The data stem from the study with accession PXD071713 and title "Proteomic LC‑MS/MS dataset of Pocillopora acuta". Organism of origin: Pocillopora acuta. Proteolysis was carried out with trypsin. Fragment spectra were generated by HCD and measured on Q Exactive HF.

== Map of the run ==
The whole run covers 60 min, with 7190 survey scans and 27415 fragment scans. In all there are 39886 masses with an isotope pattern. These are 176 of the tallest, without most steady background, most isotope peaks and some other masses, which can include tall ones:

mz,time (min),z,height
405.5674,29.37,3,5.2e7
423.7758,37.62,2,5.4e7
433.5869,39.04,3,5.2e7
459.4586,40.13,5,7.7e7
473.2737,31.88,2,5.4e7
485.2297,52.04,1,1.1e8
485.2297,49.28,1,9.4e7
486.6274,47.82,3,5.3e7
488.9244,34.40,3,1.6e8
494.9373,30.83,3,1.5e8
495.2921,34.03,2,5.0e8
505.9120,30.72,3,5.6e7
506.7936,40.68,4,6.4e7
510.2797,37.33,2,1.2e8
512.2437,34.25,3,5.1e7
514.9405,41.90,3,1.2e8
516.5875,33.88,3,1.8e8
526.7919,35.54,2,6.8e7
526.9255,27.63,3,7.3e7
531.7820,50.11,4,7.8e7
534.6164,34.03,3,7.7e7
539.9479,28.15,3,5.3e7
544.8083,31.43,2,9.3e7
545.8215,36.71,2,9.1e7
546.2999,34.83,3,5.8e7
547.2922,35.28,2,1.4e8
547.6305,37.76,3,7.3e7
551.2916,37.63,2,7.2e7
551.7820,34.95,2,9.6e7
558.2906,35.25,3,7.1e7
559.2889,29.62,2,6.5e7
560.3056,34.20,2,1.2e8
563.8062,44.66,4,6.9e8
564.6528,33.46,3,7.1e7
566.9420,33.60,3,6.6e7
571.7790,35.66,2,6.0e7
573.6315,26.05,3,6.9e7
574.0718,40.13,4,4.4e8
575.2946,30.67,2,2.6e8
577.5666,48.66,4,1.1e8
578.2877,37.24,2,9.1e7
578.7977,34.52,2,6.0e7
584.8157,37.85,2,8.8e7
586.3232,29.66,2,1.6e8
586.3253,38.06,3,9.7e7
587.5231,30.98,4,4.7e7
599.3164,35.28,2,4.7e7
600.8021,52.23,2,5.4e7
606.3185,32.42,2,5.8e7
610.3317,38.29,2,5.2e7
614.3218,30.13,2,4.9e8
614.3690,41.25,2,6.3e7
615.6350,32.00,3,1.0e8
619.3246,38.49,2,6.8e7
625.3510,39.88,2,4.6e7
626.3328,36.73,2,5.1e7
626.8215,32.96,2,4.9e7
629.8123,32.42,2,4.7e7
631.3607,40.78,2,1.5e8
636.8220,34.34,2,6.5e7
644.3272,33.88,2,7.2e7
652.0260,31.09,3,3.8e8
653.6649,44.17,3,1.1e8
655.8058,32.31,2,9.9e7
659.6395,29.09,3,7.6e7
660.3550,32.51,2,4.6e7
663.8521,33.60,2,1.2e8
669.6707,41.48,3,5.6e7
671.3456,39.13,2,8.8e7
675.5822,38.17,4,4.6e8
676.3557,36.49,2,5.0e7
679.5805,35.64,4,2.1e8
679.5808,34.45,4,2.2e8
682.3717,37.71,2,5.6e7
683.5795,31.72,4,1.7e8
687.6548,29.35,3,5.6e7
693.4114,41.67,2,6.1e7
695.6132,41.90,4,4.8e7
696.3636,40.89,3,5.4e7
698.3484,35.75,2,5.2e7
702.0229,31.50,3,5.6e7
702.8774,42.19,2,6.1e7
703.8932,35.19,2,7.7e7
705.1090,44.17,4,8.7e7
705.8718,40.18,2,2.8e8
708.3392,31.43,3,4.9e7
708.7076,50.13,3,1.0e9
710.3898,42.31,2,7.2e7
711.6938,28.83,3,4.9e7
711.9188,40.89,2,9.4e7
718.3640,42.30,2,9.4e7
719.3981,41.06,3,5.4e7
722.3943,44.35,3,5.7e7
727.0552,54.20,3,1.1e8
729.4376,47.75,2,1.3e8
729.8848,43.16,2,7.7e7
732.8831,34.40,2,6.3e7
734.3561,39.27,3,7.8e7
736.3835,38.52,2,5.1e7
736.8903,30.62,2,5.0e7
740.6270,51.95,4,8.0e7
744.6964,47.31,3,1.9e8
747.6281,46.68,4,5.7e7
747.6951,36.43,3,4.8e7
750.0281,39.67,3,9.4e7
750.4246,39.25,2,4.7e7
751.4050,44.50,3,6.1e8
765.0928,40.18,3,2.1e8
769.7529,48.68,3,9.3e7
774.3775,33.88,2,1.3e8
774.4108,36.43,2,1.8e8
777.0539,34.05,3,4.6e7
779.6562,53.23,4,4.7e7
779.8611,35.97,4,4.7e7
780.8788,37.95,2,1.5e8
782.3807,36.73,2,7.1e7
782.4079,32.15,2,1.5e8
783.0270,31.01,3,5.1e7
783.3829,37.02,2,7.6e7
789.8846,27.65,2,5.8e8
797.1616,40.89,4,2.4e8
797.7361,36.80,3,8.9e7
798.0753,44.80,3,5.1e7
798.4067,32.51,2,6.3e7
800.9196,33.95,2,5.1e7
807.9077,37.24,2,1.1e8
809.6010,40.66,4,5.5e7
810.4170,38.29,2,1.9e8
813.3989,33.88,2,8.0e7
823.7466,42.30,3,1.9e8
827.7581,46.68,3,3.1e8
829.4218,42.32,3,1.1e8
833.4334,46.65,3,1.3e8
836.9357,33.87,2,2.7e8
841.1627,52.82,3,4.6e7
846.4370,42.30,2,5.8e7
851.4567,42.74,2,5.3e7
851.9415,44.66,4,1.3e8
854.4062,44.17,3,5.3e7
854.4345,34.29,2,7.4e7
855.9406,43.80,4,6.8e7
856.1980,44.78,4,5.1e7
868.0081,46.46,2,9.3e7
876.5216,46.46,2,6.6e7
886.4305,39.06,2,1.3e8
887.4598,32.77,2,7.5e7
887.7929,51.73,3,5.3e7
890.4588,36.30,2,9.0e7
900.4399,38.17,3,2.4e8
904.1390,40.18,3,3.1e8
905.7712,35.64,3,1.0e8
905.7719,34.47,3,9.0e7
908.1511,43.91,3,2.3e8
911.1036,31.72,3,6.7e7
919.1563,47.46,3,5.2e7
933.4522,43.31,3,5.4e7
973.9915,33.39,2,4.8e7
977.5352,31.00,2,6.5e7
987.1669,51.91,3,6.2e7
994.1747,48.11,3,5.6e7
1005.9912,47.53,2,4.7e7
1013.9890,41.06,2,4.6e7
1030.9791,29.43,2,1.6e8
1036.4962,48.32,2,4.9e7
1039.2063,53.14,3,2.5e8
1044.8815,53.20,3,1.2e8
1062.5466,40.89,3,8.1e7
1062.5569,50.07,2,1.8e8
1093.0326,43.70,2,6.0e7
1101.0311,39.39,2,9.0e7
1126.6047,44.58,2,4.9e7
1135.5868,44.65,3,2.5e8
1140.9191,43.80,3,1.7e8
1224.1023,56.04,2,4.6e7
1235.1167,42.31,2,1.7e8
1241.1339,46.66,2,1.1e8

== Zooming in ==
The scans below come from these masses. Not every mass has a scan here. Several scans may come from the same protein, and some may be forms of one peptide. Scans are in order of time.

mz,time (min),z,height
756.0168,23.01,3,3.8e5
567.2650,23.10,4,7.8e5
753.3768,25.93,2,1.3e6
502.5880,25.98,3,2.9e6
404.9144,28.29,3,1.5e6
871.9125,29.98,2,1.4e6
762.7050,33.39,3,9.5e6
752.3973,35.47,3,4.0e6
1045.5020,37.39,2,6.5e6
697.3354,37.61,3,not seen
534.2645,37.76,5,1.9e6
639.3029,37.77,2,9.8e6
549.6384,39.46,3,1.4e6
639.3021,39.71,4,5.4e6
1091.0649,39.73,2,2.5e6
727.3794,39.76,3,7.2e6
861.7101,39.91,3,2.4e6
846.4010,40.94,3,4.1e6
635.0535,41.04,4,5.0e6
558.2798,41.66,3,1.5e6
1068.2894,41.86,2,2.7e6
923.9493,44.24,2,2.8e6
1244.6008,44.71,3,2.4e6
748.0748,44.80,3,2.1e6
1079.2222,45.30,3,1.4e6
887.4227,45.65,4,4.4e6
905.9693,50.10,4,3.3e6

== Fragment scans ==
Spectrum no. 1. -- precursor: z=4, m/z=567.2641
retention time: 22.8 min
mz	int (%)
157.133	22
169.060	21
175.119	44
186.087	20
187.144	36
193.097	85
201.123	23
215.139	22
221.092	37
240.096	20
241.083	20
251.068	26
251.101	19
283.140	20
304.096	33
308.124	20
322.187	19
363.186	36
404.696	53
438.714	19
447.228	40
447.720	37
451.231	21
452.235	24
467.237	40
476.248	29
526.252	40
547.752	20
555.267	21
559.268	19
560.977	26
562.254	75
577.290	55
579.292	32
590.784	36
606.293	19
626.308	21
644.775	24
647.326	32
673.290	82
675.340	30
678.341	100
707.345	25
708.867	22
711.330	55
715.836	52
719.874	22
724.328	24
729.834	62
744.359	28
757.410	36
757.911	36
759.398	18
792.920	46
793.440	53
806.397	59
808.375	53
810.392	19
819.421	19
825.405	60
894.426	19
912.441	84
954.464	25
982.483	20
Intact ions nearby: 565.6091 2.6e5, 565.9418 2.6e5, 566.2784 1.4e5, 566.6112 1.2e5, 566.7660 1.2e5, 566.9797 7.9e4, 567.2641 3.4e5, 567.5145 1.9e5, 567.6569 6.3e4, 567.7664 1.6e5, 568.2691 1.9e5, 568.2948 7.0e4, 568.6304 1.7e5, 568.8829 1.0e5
Ranked matches:
1) FRYPC(cam)EGPSHGGLPGQYSEK (confidence 90%)
From: RHD domain-containing protein (pdam_00003205, A0A3M6UAT6, Pocillopora damicornis)
Fragment matches: 283.140 (internal-PGQ); 363.186 (y3); 404.696 (y7^2); 452.235 (y8-18^2); 467.237 (b3); 526.252 (y4); 644.775 (b11^2); 673.290 (b12^2); 707.345 (y14^2); 711.330 (y6); 724.328 (b5); 729.834 (b13^2); 808.375 (y7)
Likely also present: GYSFTTTAER (2+, m/z 566.77): 175.119 (y1); 221.092 (b2); 308.124 (b3); 476.248 (y4); 577.290 (y5); 678.341 (y6); 825.405 (y7); 912.441 (y8)

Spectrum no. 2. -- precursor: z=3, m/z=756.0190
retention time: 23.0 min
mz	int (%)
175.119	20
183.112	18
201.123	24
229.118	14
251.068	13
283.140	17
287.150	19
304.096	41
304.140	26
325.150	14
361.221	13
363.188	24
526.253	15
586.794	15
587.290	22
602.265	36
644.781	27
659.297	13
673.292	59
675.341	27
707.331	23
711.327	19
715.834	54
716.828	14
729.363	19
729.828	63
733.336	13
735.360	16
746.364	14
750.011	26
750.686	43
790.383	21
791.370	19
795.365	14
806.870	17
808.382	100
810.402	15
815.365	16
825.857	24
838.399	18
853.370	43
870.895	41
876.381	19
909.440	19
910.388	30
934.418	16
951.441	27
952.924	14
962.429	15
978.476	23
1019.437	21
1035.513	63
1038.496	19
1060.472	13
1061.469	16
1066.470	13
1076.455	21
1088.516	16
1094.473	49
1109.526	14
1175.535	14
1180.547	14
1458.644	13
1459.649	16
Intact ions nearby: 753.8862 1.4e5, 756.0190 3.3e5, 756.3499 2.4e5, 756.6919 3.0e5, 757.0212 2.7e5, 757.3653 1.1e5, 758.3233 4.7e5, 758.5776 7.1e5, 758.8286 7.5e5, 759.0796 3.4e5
Same neutral mass as scan 1, at another charge and at about the same time. Shared peaks include scan 1's b11^2, b12^2, b13^2, y3, y4, y6, y7 and y14^2.
Ranked matches:
1) FRYPC(cam)EGPSHGGLPGQYSEK (confidence 99%)
From: RHD domain-containing protein (pdam_00003205, A0A3M6UAT6, Pocillopora damicornis)
Fragment matches: 283.140 (internal-PGQ); 287.150 (b2-17); 363.188 (y3); 526.253 (y4); 586.794 (y11^2); 644.781 (b11^2); 673.292 (b12^2); 707.331 (y14^2); 711.327 (y6); 729.828 (b13^2); 750.011 (precursor-18^3); 790.383 (y7-18); 791.370 (y7-17); 806.870 (b15^2); 808.382 (y7); 853.370 (b6); 870.895 (b16^2); 910.388 (b7); 978.476 (y9); 1035.513 (y10); 1060.472 (b19^2); 1076.455 (b9-18); 1094.473 (b9); 1458.644 (b13); 1459.649 (b13 13C)

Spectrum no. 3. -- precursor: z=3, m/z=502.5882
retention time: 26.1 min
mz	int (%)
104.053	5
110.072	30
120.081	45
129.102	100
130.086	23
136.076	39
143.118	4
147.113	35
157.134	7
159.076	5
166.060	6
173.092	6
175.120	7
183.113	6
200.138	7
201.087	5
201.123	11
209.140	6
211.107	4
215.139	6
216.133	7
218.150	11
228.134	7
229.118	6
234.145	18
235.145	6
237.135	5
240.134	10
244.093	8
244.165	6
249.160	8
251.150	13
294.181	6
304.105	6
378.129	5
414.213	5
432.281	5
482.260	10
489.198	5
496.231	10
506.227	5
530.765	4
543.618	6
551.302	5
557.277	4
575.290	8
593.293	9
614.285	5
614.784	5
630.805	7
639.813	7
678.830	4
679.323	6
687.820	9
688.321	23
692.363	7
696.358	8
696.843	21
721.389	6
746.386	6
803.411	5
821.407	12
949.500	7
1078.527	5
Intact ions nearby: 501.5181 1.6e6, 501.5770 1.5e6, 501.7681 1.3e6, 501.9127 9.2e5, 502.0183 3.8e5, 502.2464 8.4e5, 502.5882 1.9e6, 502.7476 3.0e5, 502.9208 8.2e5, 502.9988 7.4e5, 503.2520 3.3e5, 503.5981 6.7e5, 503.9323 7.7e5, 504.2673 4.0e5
Ranked matches:
1) INEAEKEMETLAK (confidence 99%)
From: ATP synthase subunit d, mitochondrial (PMEA_00025873, A0AAU9W1Z4, Pocillopora meandrina)
Fragment matches: 104.053 (imm. M); 129.102 (y1-18); 130.086 (y1-17); 147.113 (y1); 200.138 (a2); 201.123 (y2-17); 211.107 (b2-17); 218.150 (y2); 228.134 (b2); 432.281 (y4); 530.765 (y9-18^2); 575.290 (y10^2); 630.805 (y11-18^2); 639.813 (y11^2); 688.321 (y12-17^2); 692.363 (y6); 696.843 (y12^2); 821.407 (y7); 949.500 (y8)

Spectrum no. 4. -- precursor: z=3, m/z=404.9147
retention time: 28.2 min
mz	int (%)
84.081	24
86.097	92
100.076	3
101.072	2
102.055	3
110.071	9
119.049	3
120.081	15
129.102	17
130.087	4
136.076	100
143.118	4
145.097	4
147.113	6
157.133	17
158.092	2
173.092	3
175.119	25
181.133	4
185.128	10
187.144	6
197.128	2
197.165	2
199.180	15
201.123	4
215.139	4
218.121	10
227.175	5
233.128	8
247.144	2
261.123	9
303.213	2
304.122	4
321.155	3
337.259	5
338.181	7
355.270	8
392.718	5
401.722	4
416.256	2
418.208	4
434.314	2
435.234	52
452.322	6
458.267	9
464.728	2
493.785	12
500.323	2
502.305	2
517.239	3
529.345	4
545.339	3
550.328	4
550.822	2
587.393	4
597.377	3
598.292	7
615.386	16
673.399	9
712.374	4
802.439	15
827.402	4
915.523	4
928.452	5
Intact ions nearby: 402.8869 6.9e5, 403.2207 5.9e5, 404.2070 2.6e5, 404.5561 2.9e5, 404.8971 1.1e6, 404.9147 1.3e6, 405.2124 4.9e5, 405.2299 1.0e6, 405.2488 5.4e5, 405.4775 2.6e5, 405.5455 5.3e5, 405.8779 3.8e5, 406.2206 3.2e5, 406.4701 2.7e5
Ranked matches:
1) ILALEQELKR (confidence 99%)
From: cGMP-dependent protein kinase (PMEA_00034809, A0AAU9WAD1, Pocillopora meandrina)
Fragment matches: 84.081 (imm. K-17); 86.097 (imm. L/I); 101.072 (imm. Q); 102.055 (imm. E); 158.092 (y1-17); 175.119 (y1); 199.180 (a2); 227.175 (b2); 303.213 (y2); 392.718 (y6-18^2); 401.722 (y6^2); 458.267 (y7^2); 493.785 (y8^2); 545.339 (y4); 550.328 (y9^2); 673.399 (y5); 802.439 (y6); 915.523 (y7)

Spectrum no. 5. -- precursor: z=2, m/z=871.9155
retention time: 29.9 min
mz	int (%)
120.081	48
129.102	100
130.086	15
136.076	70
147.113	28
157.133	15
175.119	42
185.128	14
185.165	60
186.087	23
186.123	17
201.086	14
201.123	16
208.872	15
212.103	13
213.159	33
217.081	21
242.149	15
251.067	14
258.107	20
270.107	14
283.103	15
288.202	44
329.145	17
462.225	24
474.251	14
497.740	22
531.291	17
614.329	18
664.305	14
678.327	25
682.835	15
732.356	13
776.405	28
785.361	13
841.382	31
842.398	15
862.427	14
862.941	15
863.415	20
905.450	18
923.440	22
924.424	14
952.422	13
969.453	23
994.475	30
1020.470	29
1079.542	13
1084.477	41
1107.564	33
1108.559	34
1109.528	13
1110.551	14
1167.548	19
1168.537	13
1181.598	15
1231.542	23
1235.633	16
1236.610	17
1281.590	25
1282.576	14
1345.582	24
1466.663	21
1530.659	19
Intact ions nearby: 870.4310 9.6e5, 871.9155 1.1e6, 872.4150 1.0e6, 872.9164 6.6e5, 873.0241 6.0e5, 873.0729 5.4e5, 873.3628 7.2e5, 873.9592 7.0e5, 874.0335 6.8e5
Ranked matches:
1) LVGQNFDQYM(ox)QDLR (confidence 99%)
From: RRM domain-containing protein (pdam_00002539, A0A3M6TS23, Pocillopora damicornis)
Fragment matches: 120.081 (imm. F); 136.076 (imm. Y); 175.119 (y1); 185.165 (a2); 213.159 (b2); 288.202 (y2); 531.291 (y4); 614.329 (y5-64); 678.327 (y5); 841.382 (y6); 863.415 (precursor-17^2); 905.450 (y7-64); 952.422 (y7-17); 969.453 (y7); 1020.470 (y8-64); 1084.477 (y8); 1167.548 (y9-64); 1231.542 (y9); 1281.590 (y10-64); 1345.582 (y10); 1466.663 (y12-64); 1530.659 (y12)

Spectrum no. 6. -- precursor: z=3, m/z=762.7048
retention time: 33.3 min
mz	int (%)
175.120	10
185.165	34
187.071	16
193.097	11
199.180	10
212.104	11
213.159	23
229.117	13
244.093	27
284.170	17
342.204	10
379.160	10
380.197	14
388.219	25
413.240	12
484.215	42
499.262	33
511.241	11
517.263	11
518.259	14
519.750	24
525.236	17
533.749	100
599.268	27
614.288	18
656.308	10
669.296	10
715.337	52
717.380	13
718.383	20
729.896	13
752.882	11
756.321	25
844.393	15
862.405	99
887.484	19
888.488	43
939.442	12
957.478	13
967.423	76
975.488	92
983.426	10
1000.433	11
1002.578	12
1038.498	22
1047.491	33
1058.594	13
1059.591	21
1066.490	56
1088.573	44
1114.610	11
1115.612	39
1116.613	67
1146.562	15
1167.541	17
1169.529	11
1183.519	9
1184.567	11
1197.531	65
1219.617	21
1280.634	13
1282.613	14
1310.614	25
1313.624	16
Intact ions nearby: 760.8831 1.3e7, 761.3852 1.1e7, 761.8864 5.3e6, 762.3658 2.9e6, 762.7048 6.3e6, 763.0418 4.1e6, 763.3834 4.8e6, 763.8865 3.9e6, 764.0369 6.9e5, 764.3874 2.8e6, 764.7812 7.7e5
Ranked matches: no reliable match

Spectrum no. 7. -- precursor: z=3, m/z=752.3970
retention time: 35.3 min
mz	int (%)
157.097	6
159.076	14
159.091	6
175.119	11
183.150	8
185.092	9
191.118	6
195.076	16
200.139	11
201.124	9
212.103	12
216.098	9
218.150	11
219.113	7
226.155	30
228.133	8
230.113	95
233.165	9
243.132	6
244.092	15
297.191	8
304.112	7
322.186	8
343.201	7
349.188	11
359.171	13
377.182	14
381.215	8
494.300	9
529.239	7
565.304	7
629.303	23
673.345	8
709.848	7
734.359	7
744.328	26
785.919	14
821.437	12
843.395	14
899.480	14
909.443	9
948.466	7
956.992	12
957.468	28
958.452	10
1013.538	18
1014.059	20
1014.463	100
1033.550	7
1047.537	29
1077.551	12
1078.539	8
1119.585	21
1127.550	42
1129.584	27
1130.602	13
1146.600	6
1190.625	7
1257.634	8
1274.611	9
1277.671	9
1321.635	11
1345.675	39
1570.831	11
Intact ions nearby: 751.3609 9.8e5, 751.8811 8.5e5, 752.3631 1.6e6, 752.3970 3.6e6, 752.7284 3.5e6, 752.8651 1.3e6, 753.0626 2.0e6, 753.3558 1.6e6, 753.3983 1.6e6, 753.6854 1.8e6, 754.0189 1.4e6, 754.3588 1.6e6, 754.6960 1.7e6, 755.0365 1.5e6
Ranked matches:
1) TQLDGVAPKPEPINWDLYAK (confidence 99%)
From: ATP synthase subunit d, mitochondrial (PMEA_00025873, A0AAU9W1Z4, Pocillopora meandrina)
Fragment matches: 159.091 (imm. W); 200.139 (y2-18); 201.124 (y2-17); 212.103 (b2-18); 218.150 (y2); 228.133 (internal-GVA); 230.113 (b2); 297.191 (internal-APK); 343.201 (b3); 381.215 (y3); 494.300 (y4); 529.239 (internal-INWD); 673.345 (y11^2); 785.919 (y13^2); 821.437 (y14^2); 899.480 (y16^2); 909.443 (y7); 948.466 (y17-17^2); 956.992 (y17^2); 1013.538 (y18^2); 1077.551 (y19^2); 1119.585 (y9); 1345.675 (y11); 1570.831 (y13)

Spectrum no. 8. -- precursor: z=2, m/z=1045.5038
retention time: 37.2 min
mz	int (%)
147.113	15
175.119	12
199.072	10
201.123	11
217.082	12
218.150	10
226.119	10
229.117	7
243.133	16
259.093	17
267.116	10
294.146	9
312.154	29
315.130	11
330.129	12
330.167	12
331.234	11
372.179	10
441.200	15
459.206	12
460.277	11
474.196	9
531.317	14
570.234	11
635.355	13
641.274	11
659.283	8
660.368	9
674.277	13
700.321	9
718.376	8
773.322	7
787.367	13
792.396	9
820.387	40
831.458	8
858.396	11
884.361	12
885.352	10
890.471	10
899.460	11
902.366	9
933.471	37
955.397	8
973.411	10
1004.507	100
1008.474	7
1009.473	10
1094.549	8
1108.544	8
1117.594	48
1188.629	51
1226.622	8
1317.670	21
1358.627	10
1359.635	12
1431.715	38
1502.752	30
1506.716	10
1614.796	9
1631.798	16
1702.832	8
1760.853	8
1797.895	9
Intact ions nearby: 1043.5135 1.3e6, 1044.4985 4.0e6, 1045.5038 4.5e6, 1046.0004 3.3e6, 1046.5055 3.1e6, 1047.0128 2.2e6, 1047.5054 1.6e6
Ranked matches:
1) ESIEEANEAIALC(cam)EAELAK (confidence 99%)
From: ATP synthase subunit d, mitochondrial (PMEA_00025873, A0AAU9W1Z4, Pocillopora meandrina)
Fragment matches: 147.113 (y1); 199.072 (b2-18); 201.123 (y2-17); 217.082 (b2); 218.150 (y2); 243.133 (internal-IE); 259.093 (internal-EE); 312.154 (b3-18); 315.130 (internal-EAN); 330.129 (internal-EEA); 330.167 (b3); 331.234 (y3); 372.179 (internal-IEE); 441.200 (b4-18); 459.206 (b4); 460.277 (y4); 531.317 (y5); 570.234 (b5-18); 641.274 (b6-18); 659.283 (b6); 820.387 (y7); 884.361 (b8-18); 885.352 (b8-17); 902.366 (b8); 933.471 (y8); 955.397 (b9-18); 973.411 (b9); 1004.507 (y9); 1117.594 (y10); 1188.629 (y11); 1317.670 (y12); 1431.715 (y13); 1502.752 (y14); 1631.798 (y15); 1760.853 (y16)

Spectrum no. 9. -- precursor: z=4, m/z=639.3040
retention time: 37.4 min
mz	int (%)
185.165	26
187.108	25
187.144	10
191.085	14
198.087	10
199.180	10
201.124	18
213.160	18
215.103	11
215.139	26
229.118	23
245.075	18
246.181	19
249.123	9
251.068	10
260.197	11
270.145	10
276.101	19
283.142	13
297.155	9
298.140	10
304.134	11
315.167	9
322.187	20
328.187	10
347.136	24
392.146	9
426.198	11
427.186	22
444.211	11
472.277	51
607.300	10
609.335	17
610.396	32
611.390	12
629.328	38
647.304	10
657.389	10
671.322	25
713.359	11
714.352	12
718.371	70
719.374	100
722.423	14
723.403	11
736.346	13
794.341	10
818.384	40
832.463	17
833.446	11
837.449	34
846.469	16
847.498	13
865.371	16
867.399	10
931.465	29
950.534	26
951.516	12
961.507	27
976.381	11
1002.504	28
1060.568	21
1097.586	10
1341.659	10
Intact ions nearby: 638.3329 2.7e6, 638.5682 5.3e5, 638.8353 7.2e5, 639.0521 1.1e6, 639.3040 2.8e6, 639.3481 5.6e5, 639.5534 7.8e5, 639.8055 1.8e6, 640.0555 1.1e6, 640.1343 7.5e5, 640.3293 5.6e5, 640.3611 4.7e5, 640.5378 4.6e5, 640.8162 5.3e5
Ranked matches:
1) SMKPYEEM(ox)SIDEFLDLHPEVK as its M+1 isotope (confidence 99%)
From: ATP synthase subunit d, mitochondrial (PMEA_00025873, A0AAU9W1Z4, Pocillopora meandrina)
Fragment matches: 191.085 (a2); 246.181 (y2); 392.146 (internal-DEF); 472.277 (y4); 607.300 (b5); 609.335 (y5); 719.374 (y12-17^2); 722.423 (y6); 736.346 (b6); 837.449 (y7); 865.371 (b7); 950.534 (y8); 1097.586 (y9); 1341.659 (y11)

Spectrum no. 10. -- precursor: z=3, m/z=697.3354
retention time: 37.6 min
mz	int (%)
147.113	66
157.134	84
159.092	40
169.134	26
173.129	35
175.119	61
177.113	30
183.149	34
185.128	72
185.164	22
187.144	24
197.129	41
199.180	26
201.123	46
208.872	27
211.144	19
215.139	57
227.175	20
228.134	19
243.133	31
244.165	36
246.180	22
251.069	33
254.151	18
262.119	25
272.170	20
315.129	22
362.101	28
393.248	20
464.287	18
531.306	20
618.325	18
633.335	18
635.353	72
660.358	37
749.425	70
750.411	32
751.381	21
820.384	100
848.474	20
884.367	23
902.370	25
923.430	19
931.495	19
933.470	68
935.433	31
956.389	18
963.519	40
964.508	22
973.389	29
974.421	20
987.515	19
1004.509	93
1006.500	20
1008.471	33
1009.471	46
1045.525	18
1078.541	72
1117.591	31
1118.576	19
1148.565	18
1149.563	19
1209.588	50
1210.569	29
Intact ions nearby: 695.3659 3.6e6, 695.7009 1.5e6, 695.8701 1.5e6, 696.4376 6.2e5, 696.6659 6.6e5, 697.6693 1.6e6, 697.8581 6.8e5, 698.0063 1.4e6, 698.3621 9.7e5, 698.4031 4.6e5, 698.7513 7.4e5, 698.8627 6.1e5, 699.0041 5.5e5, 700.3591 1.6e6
Same neutral mass as scan 8, at another charge and at about the same time. The peaks in common include that scan's b8, y1, y5, y7, y8, y9 and y10.
Ranked matches:
1) ESIEEANEAIALC(cam)EAELAK (confidence 90%)
From: ATP synthase subunit d, mitochondrial (PMEA_00025873, A0AAU9W1Z4, Pocillopora meandrina)
Fragment matches: 147.113 (y1); 201.123 (y2-17); 315.129 (internal-EAN); 531.306 (y5); 660.358 (y6); 820.384 (y7); 884.367 (b8-18); 902.370 (b8); 933.470 (y8); 956.389 (b9-17); 1004.509 (y9); 1117.591 (y10)

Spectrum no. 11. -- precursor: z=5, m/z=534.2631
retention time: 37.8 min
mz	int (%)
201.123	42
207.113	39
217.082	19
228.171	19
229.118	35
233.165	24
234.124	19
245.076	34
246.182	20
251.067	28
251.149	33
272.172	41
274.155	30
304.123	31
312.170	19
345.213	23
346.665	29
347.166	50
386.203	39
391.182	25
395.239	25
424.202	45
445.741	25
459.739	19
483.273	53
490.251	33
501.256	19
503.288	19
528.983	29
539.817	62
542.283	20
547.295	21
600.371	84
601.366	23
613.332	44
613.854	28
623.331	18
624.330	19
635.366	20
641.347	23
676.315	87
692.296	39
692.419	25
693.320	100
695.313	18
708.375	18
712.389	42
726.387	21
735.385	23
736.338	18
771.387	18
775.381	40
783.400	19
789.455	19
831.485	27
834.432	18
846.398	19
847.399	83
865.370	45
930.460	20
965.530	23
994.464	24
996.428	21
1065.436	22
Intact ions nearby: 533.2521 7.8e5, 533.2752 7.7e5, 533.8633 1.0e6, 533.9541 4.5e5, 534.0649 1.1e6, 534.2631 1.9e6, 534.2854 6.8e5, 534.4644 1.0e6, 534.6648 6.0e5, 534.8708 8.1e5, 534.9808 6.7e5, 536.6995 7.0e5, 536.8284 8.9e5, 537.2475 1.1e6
Ranked matches:
1) SMKPYEEMSIDEFLDLHPEVKK as its M+2 isotope (confidence 90%)
From: ATP synthase subunit d, mitochondrial (PMEA_00025873, A0AAU9W1Z4, Pocillopora meandrina)
Fragment matches: 483.273 (y8^2); 490.251 (y20^5); 539.817 (y9^2); 600.371 (y5); 726.387 (y12-18^2); 735.385 (y12^2); 736.338 (b6); 783.400 (y13-17^2); 865.370 (b7); 965.530 (y8); 996.428 (b8); 1065.436 (b9-18)

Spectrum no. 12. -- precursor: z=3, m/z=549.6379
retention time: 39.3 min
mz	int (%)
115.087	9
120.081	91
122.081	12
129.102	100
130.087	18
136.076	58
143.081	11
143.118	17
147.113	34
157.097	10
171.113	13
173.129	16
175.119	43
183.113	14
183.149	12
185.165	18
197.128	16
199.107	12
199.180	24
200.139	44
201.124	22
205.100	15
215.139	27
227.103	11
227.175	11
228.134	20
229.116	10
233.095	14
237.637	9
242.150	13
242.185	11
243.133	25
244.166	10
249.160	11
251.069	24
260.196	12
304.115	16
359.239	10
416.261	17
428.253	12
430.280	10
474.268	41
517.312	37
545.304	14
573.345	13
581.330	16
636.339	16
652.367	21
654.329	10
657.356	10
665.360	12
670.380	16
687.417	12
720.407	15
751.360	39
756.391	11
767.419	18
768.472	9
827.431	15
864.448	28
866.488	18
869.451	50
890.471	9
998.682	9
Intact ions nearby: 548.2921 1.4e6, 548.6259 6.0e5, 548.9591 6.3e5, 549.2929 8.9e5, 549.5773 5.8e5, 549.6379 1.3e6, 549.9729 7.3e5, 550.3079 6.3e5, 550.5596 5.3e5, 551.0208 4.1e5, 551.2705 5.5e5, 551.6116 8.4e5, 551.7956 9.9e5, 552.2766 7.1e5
Ranked matches:
1) ELIKDAILDNDFLK (confidence 99%)
From: cGMP-dependent protein kinase (PMEA_00034809, A0AAU9WAD1, Pocillopora meandrina)
Fragment matches: 120.081 (imm. F); 129.102 (y1-18); 130.087 (y1-17); 147.113 (y1); 215.139 (a2); 242.185 (y2-18); 243.133 (b2); 260.196 (y2); 428.253 (internal-IKDA); 581.330 (b5-18); 636.339 (y5); 652.367 (b6-18); 670.380 (b6); 751.360 (y6); 864.448 (y7)

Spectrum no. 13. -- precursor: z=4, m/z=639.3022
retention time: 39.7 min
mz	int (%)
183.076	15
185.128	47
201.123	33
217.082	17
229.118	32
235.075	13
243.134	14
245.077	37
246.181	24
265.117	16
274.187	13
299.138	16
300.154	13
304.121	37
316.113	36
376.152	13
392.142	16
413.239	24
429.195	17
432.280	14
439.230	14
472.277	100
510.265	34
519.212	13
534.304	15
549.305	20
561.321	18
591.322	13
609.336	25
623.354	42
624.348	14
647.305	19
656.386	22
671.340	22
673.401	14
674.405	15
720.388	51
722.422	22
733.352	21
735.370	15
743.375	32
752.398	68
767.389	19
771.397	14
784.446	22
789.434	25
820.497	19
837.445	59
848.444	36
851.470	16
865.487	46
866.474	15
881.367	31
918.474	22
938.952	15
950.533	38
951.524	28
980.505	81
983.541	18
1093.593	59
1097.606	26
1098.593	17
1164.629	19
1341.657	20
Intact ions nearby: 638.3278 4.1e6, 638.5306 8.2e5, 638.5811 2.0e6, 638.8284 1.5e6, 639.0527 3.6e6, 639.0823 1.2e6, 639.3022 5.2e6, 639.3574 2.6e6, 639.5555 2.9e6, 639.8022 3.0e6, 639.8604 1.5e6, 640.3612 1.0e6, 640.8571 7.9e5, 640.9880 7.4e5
Ranked matches:
1) SM(ox)KPYEEMSIDEFLDLHPEVK as its M+1 isotope (confidence 95%)
From: ATP synthase subunit d, mitochondrial (PMEA_00025873, A0AAU9W1Z4, Pocillopora meandrina)
Fragment matches: 235.075 (b2); 246.181 (y2); 392.142 (internal-DEF); 472.277 (y4); 519.212 (internal-PYEE); 549.305 (y9^2); 591.322 (y5-18); 609.336 (y5); 671.340 (y11^2); 722.422 (y6); 771.397 (y13^2); 837.445 (y7); 881.367 (b7); 950.533 (y8); 1097.606 (y9); 1341.657 (y11)

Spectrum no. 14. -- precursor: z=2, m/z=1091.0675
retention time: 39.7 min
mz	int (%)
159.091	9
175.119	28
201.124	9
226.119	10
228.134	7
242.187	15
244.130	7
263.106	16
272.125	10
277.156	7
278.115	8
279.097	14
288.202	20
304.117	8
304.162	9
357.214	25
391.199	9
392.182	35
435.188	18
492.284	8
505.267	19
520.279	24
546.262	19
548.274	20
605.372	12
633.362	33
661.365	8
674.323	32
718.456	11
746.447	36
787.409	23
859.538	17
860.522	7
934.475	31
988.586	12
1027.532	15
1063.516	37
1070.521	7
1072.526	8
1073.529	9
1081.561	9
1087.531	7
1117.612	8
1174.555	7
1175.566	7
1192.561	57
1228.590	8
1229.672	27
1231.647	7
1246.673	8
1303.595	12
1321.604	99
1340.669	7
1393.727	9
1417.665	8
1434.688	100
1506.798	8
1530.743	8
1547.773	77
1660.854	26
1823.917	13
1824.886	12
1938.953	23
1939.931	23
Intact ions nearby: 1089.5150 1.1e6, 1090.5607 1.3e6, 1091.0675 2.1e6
Ranked matches:
1) IKDYLLLEEEFIQNQER as its M+1 isotope (confidence 99%)
From: AAA+ ATPase domain-containing protein (pdam_00019839, A0A3M6U683, Pocillopora damicornis)
Fragment matches: 175.119 (y1); 242.187 (b2); 244.130 (internal-KD); 277.156 (internal-YL); 279.097 (internal-DY); 304.162 (y2); 357.214 (b3); 392.182 (internal-DYL); 492.284 (a4); 505.267 (internal-DYLL); 520.279 (b4); 546.262 (y4); 633.362 (b5); 674.323 (y5); 718.456 (a6); 746.447 (b6); 787.409 (y6); 859.538 (b7); 934.475 (y7); 1063.516 (y8); 1081.561 (precursor-18^2); 1117.612 (b9); 1174.555 (y9-18); 1175.566 (y9-18 13C); 1192.561 (y9); 1303.595 (y10-18); 1321.604 (y10); 1393.727 (b11); 1417.665 (y11-17); 1434.688 (y11); 1506.798 (b12); 1530.743 (y12-17); 1547.773 (y12); 1660.854 (y13); 1823.917 (y14); 1938.953 (y15)

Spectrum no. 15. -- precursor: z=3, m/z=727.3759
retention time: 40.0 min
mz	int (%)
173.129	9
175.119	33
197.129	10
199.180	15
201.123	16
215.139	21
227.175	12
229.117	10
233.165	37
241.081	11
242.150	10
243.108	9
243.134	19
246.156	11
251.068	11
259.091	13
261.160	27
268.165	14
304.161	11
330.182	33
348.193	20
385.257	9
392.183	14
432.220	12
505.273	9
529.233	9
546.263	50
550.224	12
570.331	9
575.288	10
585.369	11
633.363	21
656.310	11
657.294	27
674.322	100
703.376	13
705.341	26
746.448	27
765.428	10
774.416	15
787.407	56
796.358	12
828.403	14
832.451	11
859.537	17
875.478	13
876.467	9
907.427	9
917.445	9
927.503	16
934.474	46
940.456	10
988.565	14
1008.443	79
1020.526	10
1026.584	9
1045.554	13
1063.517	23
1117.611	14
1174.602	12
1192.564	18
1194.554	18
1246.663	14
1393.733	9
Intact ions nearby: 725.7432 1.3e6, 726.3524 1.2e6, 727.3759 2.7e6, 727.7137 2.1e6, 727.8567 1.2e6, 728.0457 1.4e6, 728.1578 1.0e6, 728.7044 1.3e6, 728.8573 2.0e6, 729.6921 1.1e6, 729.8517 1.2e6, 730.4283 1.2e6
Ranked matches:
1) IKDYLLLEEEFIQNQER (confidence 99%)
From: AAA+ ATPase domain-containing protein (pdam_00019839, A0A3M6U683, Pocillopora damicornis)
Fragment matches: 175.119 (y1); 199.180 (internal-LL-28); 215.139 (internal-LE-28); 227.175 (internal-LL); 233.165 (internal-FI-28); 241.081 (internal-EE-18); 242.150 (internal-IQ); 243.108 (internal-QN); 243.134 (internal-LE); 259.091 (internal-EE); 261.160 (internal-FI); 304.161 (y2); 392.183 (internal-DYL); 432.220 (y3); 529.233 (y4-17); 546.263 (y4); 633.363 (b5); 656.310 (y5-18); 657.294 (y5-17); 674.322 (y5); 746.448 (b6); 787.407 (y6); 859.537 (b7); 917.445 (y7-17); 934.474 (y7); 988.565 (b8); 1063.517 (y8); 1117.611 (b9); 1192.564 (y9); 1246.663 (b10); 1393.733 (b11)

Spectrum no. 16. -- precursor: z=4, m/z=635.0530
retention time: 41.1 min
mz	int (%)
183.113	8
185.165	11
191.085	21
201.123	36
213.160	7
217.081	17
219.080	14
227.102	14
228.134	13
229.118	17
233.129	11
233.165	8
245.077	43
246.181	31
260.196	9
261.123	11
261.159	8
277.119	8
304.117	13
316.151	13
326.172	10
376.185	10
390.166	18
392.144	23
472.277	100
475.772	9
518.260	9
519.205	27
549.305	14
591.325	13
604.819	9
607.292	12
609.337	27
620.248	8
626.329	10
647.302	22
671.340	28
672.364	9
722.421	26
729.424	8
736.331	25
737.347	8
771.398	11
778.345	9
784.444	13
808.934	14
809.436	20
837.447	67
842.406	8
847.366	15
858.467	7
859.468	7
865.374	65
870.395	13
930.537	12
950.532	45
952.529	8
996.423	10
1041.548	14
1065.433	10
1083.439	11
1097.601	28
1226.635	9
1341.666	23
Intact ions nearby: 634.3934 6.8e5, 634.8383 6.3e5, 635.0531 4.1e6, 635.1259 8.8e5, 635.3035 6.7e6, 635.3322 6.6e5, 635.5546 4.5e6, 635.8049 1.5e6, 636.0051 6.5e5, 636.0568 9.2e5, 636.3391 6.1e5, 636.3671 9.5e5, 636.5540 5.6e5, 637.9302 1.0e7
Ranked matches:
1) SMKPYEEMSIDEFLDLHPEVK (confidence 99%)
From: ATP synthase subunit d, mitochondrial (PMEA_00025873, A0AAU9W1Z4, Pocillopora meandrina)
Fragment matches: 183.113 (internal-SI-18); 191.085 (a2); 201.123 (internal-SI); 217.081 (internal-DE-28); 219.080 (b2); 227.102 (internal-PE); 229.118 (internal-ID); 233.129 (internal-PY-28); 233.165 (internal-FL-28); 245.077 (internal-DE); 246.181 (y2); 261.123 (internal-PY); 261.159 (internal-FL); 277.119 (internal-EF); 316.151 (internal-SID); 326.172 (internal-PEV); 376.185 (internal-FLD); 390.166 (internal-PYE); 392.144 (internal-DEF); 472.277 (y4); 475.772 (y8^2); 518.260 (internal-KPYE); 549.305 (y9^2); 591.325 (y5-18); 604.819 (y10-18^2); 607.292 (b5); 609.337 (y5); 671.340 (y11^2); 722.421 (y6); 736.331 (b6); 771.398 (y13^2); 837.447 (y7); 847.366 (b7-18); 865.374 (b7); 950.532 (y8); 996.423 (b8); 1065.433 (b9-18); 1083.439 (b9); 1097.601 (y9); 1226.635 (y10); 1341.666 (y11)

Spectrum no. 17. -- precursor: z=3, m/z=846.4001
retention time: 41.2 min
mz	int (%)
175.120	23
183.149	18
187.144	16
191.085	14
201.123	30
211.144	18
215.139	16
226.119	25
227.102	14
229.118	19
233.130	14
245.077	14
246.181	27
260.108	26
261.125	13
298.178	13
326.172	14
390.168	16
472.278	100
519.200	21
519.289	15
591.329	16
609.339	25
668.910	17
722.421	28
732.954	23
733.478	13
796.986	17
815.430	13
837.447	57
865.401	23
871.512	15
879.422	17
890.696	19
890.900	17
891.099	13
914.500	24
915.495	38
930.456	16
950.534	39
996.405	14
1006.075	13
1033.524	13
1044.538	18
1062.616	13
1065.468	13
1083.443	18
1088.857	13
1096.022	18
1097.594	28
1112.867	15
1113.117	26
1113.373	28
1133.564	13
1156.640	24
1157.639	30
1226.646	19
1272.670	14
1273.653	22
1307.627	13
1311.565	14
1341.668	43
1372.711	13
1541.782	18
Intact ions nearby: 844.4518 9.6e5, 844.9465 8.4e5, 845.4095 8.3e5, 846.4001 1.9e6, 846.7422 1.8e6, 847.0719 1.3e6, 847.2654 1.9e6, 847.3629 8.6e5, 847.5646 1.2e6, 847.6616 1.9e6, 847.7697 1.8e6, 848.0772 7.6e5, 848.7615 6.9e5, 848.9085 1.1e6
Same neutral mass as scan 16, in a different charge state and at about the same time. The peaks in common include scan 16's y4, y5, y6, y7, y8, y9, y10 and y11.
Ranked matches:
1) SMKPYEEMSIDEFLDLHPEVK (confidence 99%)
From: ATP synthase subunit d, mitochondrial (PMEA_00025873, A0AAU9W1Z4, Pocillopora meandrina)
Fragment matches: 191.085 (a2); 246.181 (y2); 326.172 (internal-PEV); 390.168 (internal-PYE); 472.278 (y4); 591.329 (y5-18); 609.339 (y5); 722.421 (y6); 837.447 (y7); 950.534 (y8); 996.405 (b8); 1083.443 (b9); 1096.022 (y18^2); 1097.594 (y9); 1226.646 (y10); 1311.565 (b11); 1341.668 (y11); 1541.782 (y13)

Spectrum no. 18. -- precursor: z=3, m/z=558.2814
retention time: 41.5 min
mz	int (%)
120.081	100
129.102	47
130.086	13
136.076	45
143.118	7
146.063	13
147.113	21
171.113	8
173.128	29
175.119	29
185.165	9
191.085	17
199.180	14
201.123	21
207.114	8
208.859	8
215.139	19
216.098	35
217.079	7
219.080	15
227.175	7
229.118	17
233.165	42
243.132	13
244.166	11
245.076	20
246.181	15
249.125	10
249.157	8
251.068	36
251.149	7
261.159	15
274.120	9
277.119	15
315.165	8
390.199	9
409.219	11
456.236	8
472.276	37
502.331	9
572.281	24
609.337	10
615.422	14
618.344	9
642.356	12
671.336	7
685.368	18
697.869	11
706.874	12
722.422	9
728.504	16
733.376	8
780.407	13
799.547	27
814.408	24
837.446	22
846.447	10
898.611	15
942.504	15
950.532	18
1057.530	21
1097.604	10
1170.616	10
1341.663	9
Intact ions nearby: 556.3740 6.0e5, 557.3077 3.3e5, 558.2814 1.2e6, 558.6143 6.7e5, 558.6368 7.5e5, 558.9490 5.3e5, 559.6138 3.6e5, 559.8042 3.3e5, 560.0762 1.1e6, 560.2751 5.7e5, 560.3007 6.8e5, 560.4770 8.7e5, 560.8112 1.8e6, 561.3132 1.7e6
Against scan 17, the neutral mass is about 864.36 Da lighter. Recurring here: scan 17's y2, y4, y5, y6, y7, y8, y9 and y11. Moved by the same mass: that scan's b9 to 219.080 (b2 here).
Ranked matches:
1) MSIDEFLDLHPEVK (confidence 99%)
From: ATP synthase subunit d, mitochondrial (PMEA_00025873, A0AAU9W1Z4, Pocillopora meandrina)
Fragment matches: 120.081 (imm. F); 129.102 (y1-18); 130.086 (y1-17); 147.113 (y1); 191.085 (a2); 219.080 (b2); 246.181 (y2); 390.199 (internal-EFL); 472.276 (y4); 609.337 (y5); 671.336 (y11^2); 722.422 (y6); 837.446 (y7); 950.532 (y8); 1097.604 (y9); 1341.663 (y11)

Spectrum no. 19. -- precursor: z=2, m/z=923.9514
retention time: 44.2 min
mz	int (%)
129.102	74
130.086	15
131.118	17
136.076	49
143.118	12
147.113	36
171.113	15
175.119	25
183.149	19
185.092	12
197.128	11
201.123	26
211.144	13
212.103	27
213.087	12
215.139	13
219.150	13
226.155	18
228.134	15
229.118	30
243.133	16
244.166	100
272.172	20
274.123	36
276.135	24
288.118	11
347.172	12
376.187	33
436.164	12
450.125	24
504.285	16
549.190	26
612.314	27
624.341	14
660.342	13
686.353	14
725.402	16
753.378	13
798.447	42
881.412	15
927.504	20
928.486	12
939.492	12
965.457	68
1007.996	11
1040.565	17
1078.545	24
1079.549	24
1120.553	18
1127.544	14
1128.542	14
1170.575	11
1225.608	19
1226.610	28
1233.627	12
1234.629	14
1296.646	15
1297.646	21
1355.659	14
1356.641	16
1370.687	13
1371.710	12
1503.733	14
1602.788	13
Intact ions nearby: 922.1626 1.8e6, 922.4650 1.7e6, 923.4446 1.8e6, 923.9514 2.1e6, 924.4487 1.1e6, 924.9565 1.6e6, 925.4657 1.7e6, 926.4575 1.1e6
Ranked matches:
1) LC(cam)FQAFLPDETGAFTK as its M+2 isotope (confidence 98%)
From: RHD domain-containing protein (pdam_00003205, A0A3M6UAT6, Pocillopora damicornis)
Fragment matches: 129.102 (y1-18); 130.086 (y1-17); 147.113 (y1); 274.123 (b2); 624.341 (y6); 753.378 (y7); 965.457 (y9); 1078.545 (y10); 1079.549 (y10 13C); 1225.608 (y11); 1226.610 (y11 13C); 1296.646 (y12); 1297.646 (y12 13C)

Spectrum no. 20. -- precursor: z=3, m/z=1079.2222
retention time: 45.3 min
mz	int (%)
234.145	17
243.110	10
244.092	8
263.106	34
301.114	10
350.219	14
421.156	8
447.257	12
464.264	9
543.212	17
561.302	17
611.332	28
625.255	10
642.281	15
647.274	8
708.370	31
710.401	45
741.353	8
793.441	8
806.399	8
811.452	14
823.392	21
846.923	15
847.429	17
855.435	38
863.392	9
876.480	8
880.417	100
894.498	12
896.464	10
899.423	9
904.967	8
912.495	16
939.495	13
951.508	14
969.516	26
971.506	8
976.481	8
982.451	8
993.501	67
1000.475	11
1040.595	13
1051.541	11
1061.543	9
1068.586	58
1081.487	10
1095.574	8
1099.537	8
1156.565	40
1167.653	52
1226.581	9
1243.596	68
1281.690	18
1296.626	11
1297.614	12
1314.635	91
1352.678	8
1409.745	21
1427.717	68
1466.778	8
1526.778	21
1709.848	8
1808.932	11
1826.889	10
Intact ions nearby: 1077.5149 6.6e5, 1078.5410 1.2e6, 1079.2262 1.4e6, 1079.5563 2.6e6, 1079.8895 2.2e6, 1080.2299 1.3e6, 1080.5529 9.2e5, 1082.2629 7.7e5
Ranked matches:
1) VLHNFVTTGVVNQGNEVIASYIGDFNNVSK (confidence 75%)
Fragment matches: 234.145 (y2); 243.110 (internal-NQ); 244.092 (internal-NE); 301.114 (internal-GNE); 350.219 (b3); 447.257 (y4); 464.264 (b4); 561.302 (y5); 611.332 (b5); 708.370 (y6); 710.401 (b6); 793.441 (b7-18); 811.452 (b7); 823.392 (y7); 846.923 (b16-17^2); 847.429 (b16-17^2 13C); 855.435 (b16^2); 863.392 (y8-17); 880.417 (y8); 896.464 (b17-17^2); 904.967 (b17^2); 912.495 (b8); 951.508 (b9-18); 969.516 (b9); 976.481 (y9-17); 993.501 (y9); 1040.595 (a10); 1068.586 (b10); 1156.565 (y10); 1167.653 (b11); 1226.581 (y11-17); 1243.596 (y11); 1281.690 (b12); 1296.626 (y12-18); 1297.614 (y12-17); 1314.635 (y12); 1409.745 (b13); 1427.717 (y13); 1466.778 (b14); 1526.778 (y14); 1709.848 (b16); 1808.932 (b17); 1826.889 (y17)

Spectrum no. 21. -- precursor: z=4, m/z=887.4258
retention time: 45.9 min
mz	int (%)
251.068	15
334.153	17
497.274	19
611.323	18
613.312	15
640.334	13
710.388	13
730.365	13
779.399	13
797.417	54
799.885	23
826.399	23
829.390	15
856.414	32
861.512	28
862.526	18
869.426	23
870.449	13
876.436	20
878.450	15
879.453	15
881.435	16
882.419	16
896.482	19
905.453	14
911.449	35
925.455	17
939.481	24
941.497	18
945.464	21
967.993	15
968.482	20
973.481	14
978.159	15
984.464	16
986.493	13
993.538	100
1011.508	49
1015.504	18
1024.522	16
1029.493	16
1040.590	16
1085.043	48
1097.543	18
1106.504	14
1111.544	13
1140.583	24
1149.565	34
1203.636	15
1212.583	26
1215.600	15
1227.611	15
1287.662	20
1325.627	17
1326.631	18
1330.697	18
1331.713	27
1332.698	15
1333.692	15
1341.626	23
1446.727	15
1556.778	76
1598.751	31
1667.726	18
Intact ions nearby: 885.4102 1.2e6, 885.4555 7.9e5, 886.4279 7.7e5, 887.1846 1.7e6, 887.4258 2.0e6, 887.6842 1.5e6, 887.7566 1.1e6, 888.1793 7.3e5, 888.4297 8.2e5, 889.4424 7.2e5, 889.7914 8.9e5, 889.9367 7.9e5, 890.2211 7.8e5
Ranked matches:
1) GGVQ(deam)C(cam)LVLDREPFEAYIGSLEDLQTDKYSDK (confidence 20%)
2) GGVQC(cam)LVLDREPFEAYIGSLEDLQTDKYSDK as its M+1 isotope (confidence 15%)
From: cGMP-dependent protein kinase (PMEA_00034809, A0AAU9WAD1, Pocillopora meandrina), if the peptide is right
Fragment matches, taking the likeliest candidate: 640.334 (y5); 799.885 (y14^2); 856.414 (y7); 925.455 (b9-18); 973.481 (y17^2); 984.464 (y8); 1015.504 (y26^3); 1029.493 (y18-17^2); 1097.543 (y9); 1111.544 (y19^2); 1212.583 (y10); 1215.600 (y21-18^2); 1325.627 (b12); 1326.631 (b12 13C); 1341.626 (y11); 1598.751 (y14)

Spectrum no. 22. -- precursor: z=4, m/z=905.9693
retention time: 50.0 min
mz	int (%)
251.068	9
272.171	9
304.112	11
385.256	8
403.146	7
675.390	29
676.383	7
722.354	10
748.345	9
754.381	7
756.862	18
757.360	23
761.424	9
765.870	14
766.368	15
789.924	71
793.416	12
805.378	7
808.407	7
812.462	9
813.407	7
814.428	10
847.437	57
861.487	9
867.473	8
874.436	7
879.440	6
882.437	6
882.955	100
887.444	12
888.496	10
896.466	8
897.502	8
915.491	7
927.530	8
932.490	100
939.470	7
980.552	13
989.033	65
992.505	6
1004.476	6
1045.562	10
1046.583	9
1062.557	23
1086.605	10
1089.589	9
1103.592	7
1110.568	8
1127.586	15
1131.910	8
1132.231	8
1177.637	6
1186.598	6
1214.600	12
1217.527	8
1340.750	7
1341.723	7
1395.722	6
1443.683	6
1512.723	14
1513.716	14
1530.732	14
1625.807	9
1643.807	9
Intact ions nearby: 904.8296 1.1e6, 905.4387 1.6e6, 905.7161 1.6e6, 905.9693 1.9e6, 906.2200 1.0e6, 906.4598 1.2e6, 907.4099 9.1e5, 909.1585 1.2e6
Ranked matches:
1) LLFNLEHIM(ox)SNDSIIVADGGDFVGSAAYILRPR as its M+1 isotope (confidence 90%)
From: 2-hydroxyacyl-CoA lyase 2 (pdam_00017975, A0A3M6UYF3, Pocillopora damicornis)
Fragment matches: 272.171 (y2); 675.390 (y12^2); 722.354 (b12^2); 756.862 (b13-18^2); 757.360 (b13-17^2); 761.424 (y14^2); 765.870 (b13^2); 766.368 (b13^2 13C); 789.924 (y15^2); 813.407 (b14-18^2); 847.437 (y16^2); 867.473 (b7); 874.436 (y17-17^2); 882.955 (y17^2); 932.490 (y18^2); 980.552 (b8); 989.033 (y19^2); 1045.562 (y20^2); 1086.605 (y10-17); 1110.568 (b9-17); 1127.586 (b9); 1131.910 (y31^3); 1214.600 (b10); 1443.683 (b12); 1512.723 (b13-18); 1513.716 (b13-17); 1530.732 (b13); 1625.807 (b14-18); 1643.807 (b14)

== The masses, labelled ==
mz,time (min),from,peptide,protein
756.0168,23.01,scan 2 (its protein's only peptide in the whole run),FRYPC(cam)EGPSHGGLPGQYSEK,RHD domain-containing protein (A0A3M6UAT6) (rests on one peptide)
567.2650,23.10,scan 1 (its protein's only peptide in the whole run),FRYPC(cam)EGPSHGGLPGQYSEK,RHD domain-containing protein (A0A3M6UAT6) (rests on one peptide)
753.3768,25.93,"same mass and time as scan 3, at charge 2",INEAEKEMETLAK,"ATP synthase subunit d, mitochondrial (A0AAU9W1Z4)"
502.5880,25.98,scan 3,INEAEKEMETLAK,"ATP synthase subunit d, mitochondrial (A0AAU9W1Z4)"
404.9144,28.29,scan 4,ILALEQELKR,cGMP-dependent protein kinase (A0AAU9WAD1)
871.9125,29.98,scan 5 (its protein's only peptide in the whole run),LVGQNFDQYM(ox)QDLR,RRM domain-containing protein (A0A3M6TS23) (rests on one peptide)
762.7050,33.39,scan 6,unlabelled,-
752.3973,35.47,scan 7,TQLDGVAPKPEPINWDLYAK,"ATP synthase subunit d, mitochondrial (A0AAU9W1Z4)"
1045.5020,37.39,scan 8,ESIEEANEAIALC(cam)EAELAK,"ATP synthase subunit d, mitochondrial (A0AAU9W1Z4)"
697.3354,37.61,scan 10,ESIEEANEAIALC(cam)EAELAK,"ATP synthase subunit d, mitochondrial (A0AAU9W1Z4)"
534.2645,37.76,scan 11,SMKPYEEMSIDEFLDLHPEVKK as its M+2 isotope,"ATP synthase subunit d, mitochondrial (A0AAU9W1Z4)"
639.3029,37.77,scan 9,SMKPYEEM(ox)SIDEFLDLHPEVK as its M+1 isotope,"ATP synthase subunit d, mitochondrial (A0AAU9W1Z4)"
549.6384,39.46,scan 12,ELIKDAILDNDFLK,cGMP-dependent protein kinase (A0AAU9WAD1)
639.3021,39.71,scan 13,SM(ox)KPYEEMSIDEFLDLHPEVK as its M+1 isotope,"ATP synthase subunit d, mitochondrial (A0AAU9W1Z4)"
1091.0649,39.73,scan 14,IKDYLLLEEEFIQNQER as its M+1 isotope,AAA+ ATPase domain-containing protein (A0A3M6U683)
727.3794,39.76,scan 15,IKDYLLLEEEFIQNQER,AAA+ ATPase domain-containing protein (A0A3M6U683)
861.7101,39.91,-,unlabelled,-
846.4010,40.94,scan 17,SMKPYEEMSIDEFLDLHPEVK,"ATP synthase subunit d, mitochondrial (A0AAU9W1Z4)"
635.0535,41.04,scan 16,SMKPYEEMSIDEFLDLHPEVK,"ATP synthase subunit d, mitochondrial (A0AAU9W1Z4)"
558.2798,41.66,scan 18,MSIDEFLDLHPEVK,"ATP synthase subunit d, mitochondrial (A0AAU9W1Z4)"
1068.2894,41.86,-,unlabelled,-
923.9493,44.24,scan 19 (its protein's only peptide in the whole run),LC(cam)FQAFLPDETGAFTK as its M+2 isotope,RHD domain-containing protein (A0A3M6UAT6) (rests on one peptide)
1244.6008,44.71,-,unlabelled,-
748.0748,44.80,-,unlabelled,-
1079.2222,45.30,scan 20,VLHNFVTTGVVNQGNEVIASYIGDFNNVSK (uncertain),-
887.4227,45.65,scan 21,GGVQ(deam)C(cam)LVLDREPFEAYIGSLEDLQTDKYSDK (only a guess),"cGMP-dependent protein kinase (A0AAU9WAD1), if the peptide is right"
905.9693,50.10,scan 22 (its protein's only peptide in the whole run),LLFNLEHIM(ox)SNDSIIVADGGDFVGSAAYILRPR as its M+1 isotope,2-hydroxyacyl-CoA lyase 2 (A0A3M6UYF3) (rests on one peptide)

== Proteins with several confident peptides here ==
- Scans 1, 2 and 19: 2 peptides of RHD domain-containing protein (pdam_00003205, A0A3M6UAT6, Pocillopora damicornis). These scans cover residues 58-77 and 233-248 of its 926 residues.
- Scans 3, 7, 8, 9, 10, 11, 13, 16, 17 and 18: 6 peptides of ATP synthase subunit d, mitochondrial (PMEA_00025873, A0AAU9W1Z4, Pocillopora meandrina). These scans cover residues 40-59, 90-121 and 124-145 of its 161 residues.
- Scans 4 and 12: 2 peptides of cGMP-dependent protein kinase (PMEA_00034809, A0AAU9WAD1, Pocillopora meandrina). These scans cover residues 253-262 and 341-354 of its 925 residues. Scan 21 may belong here too.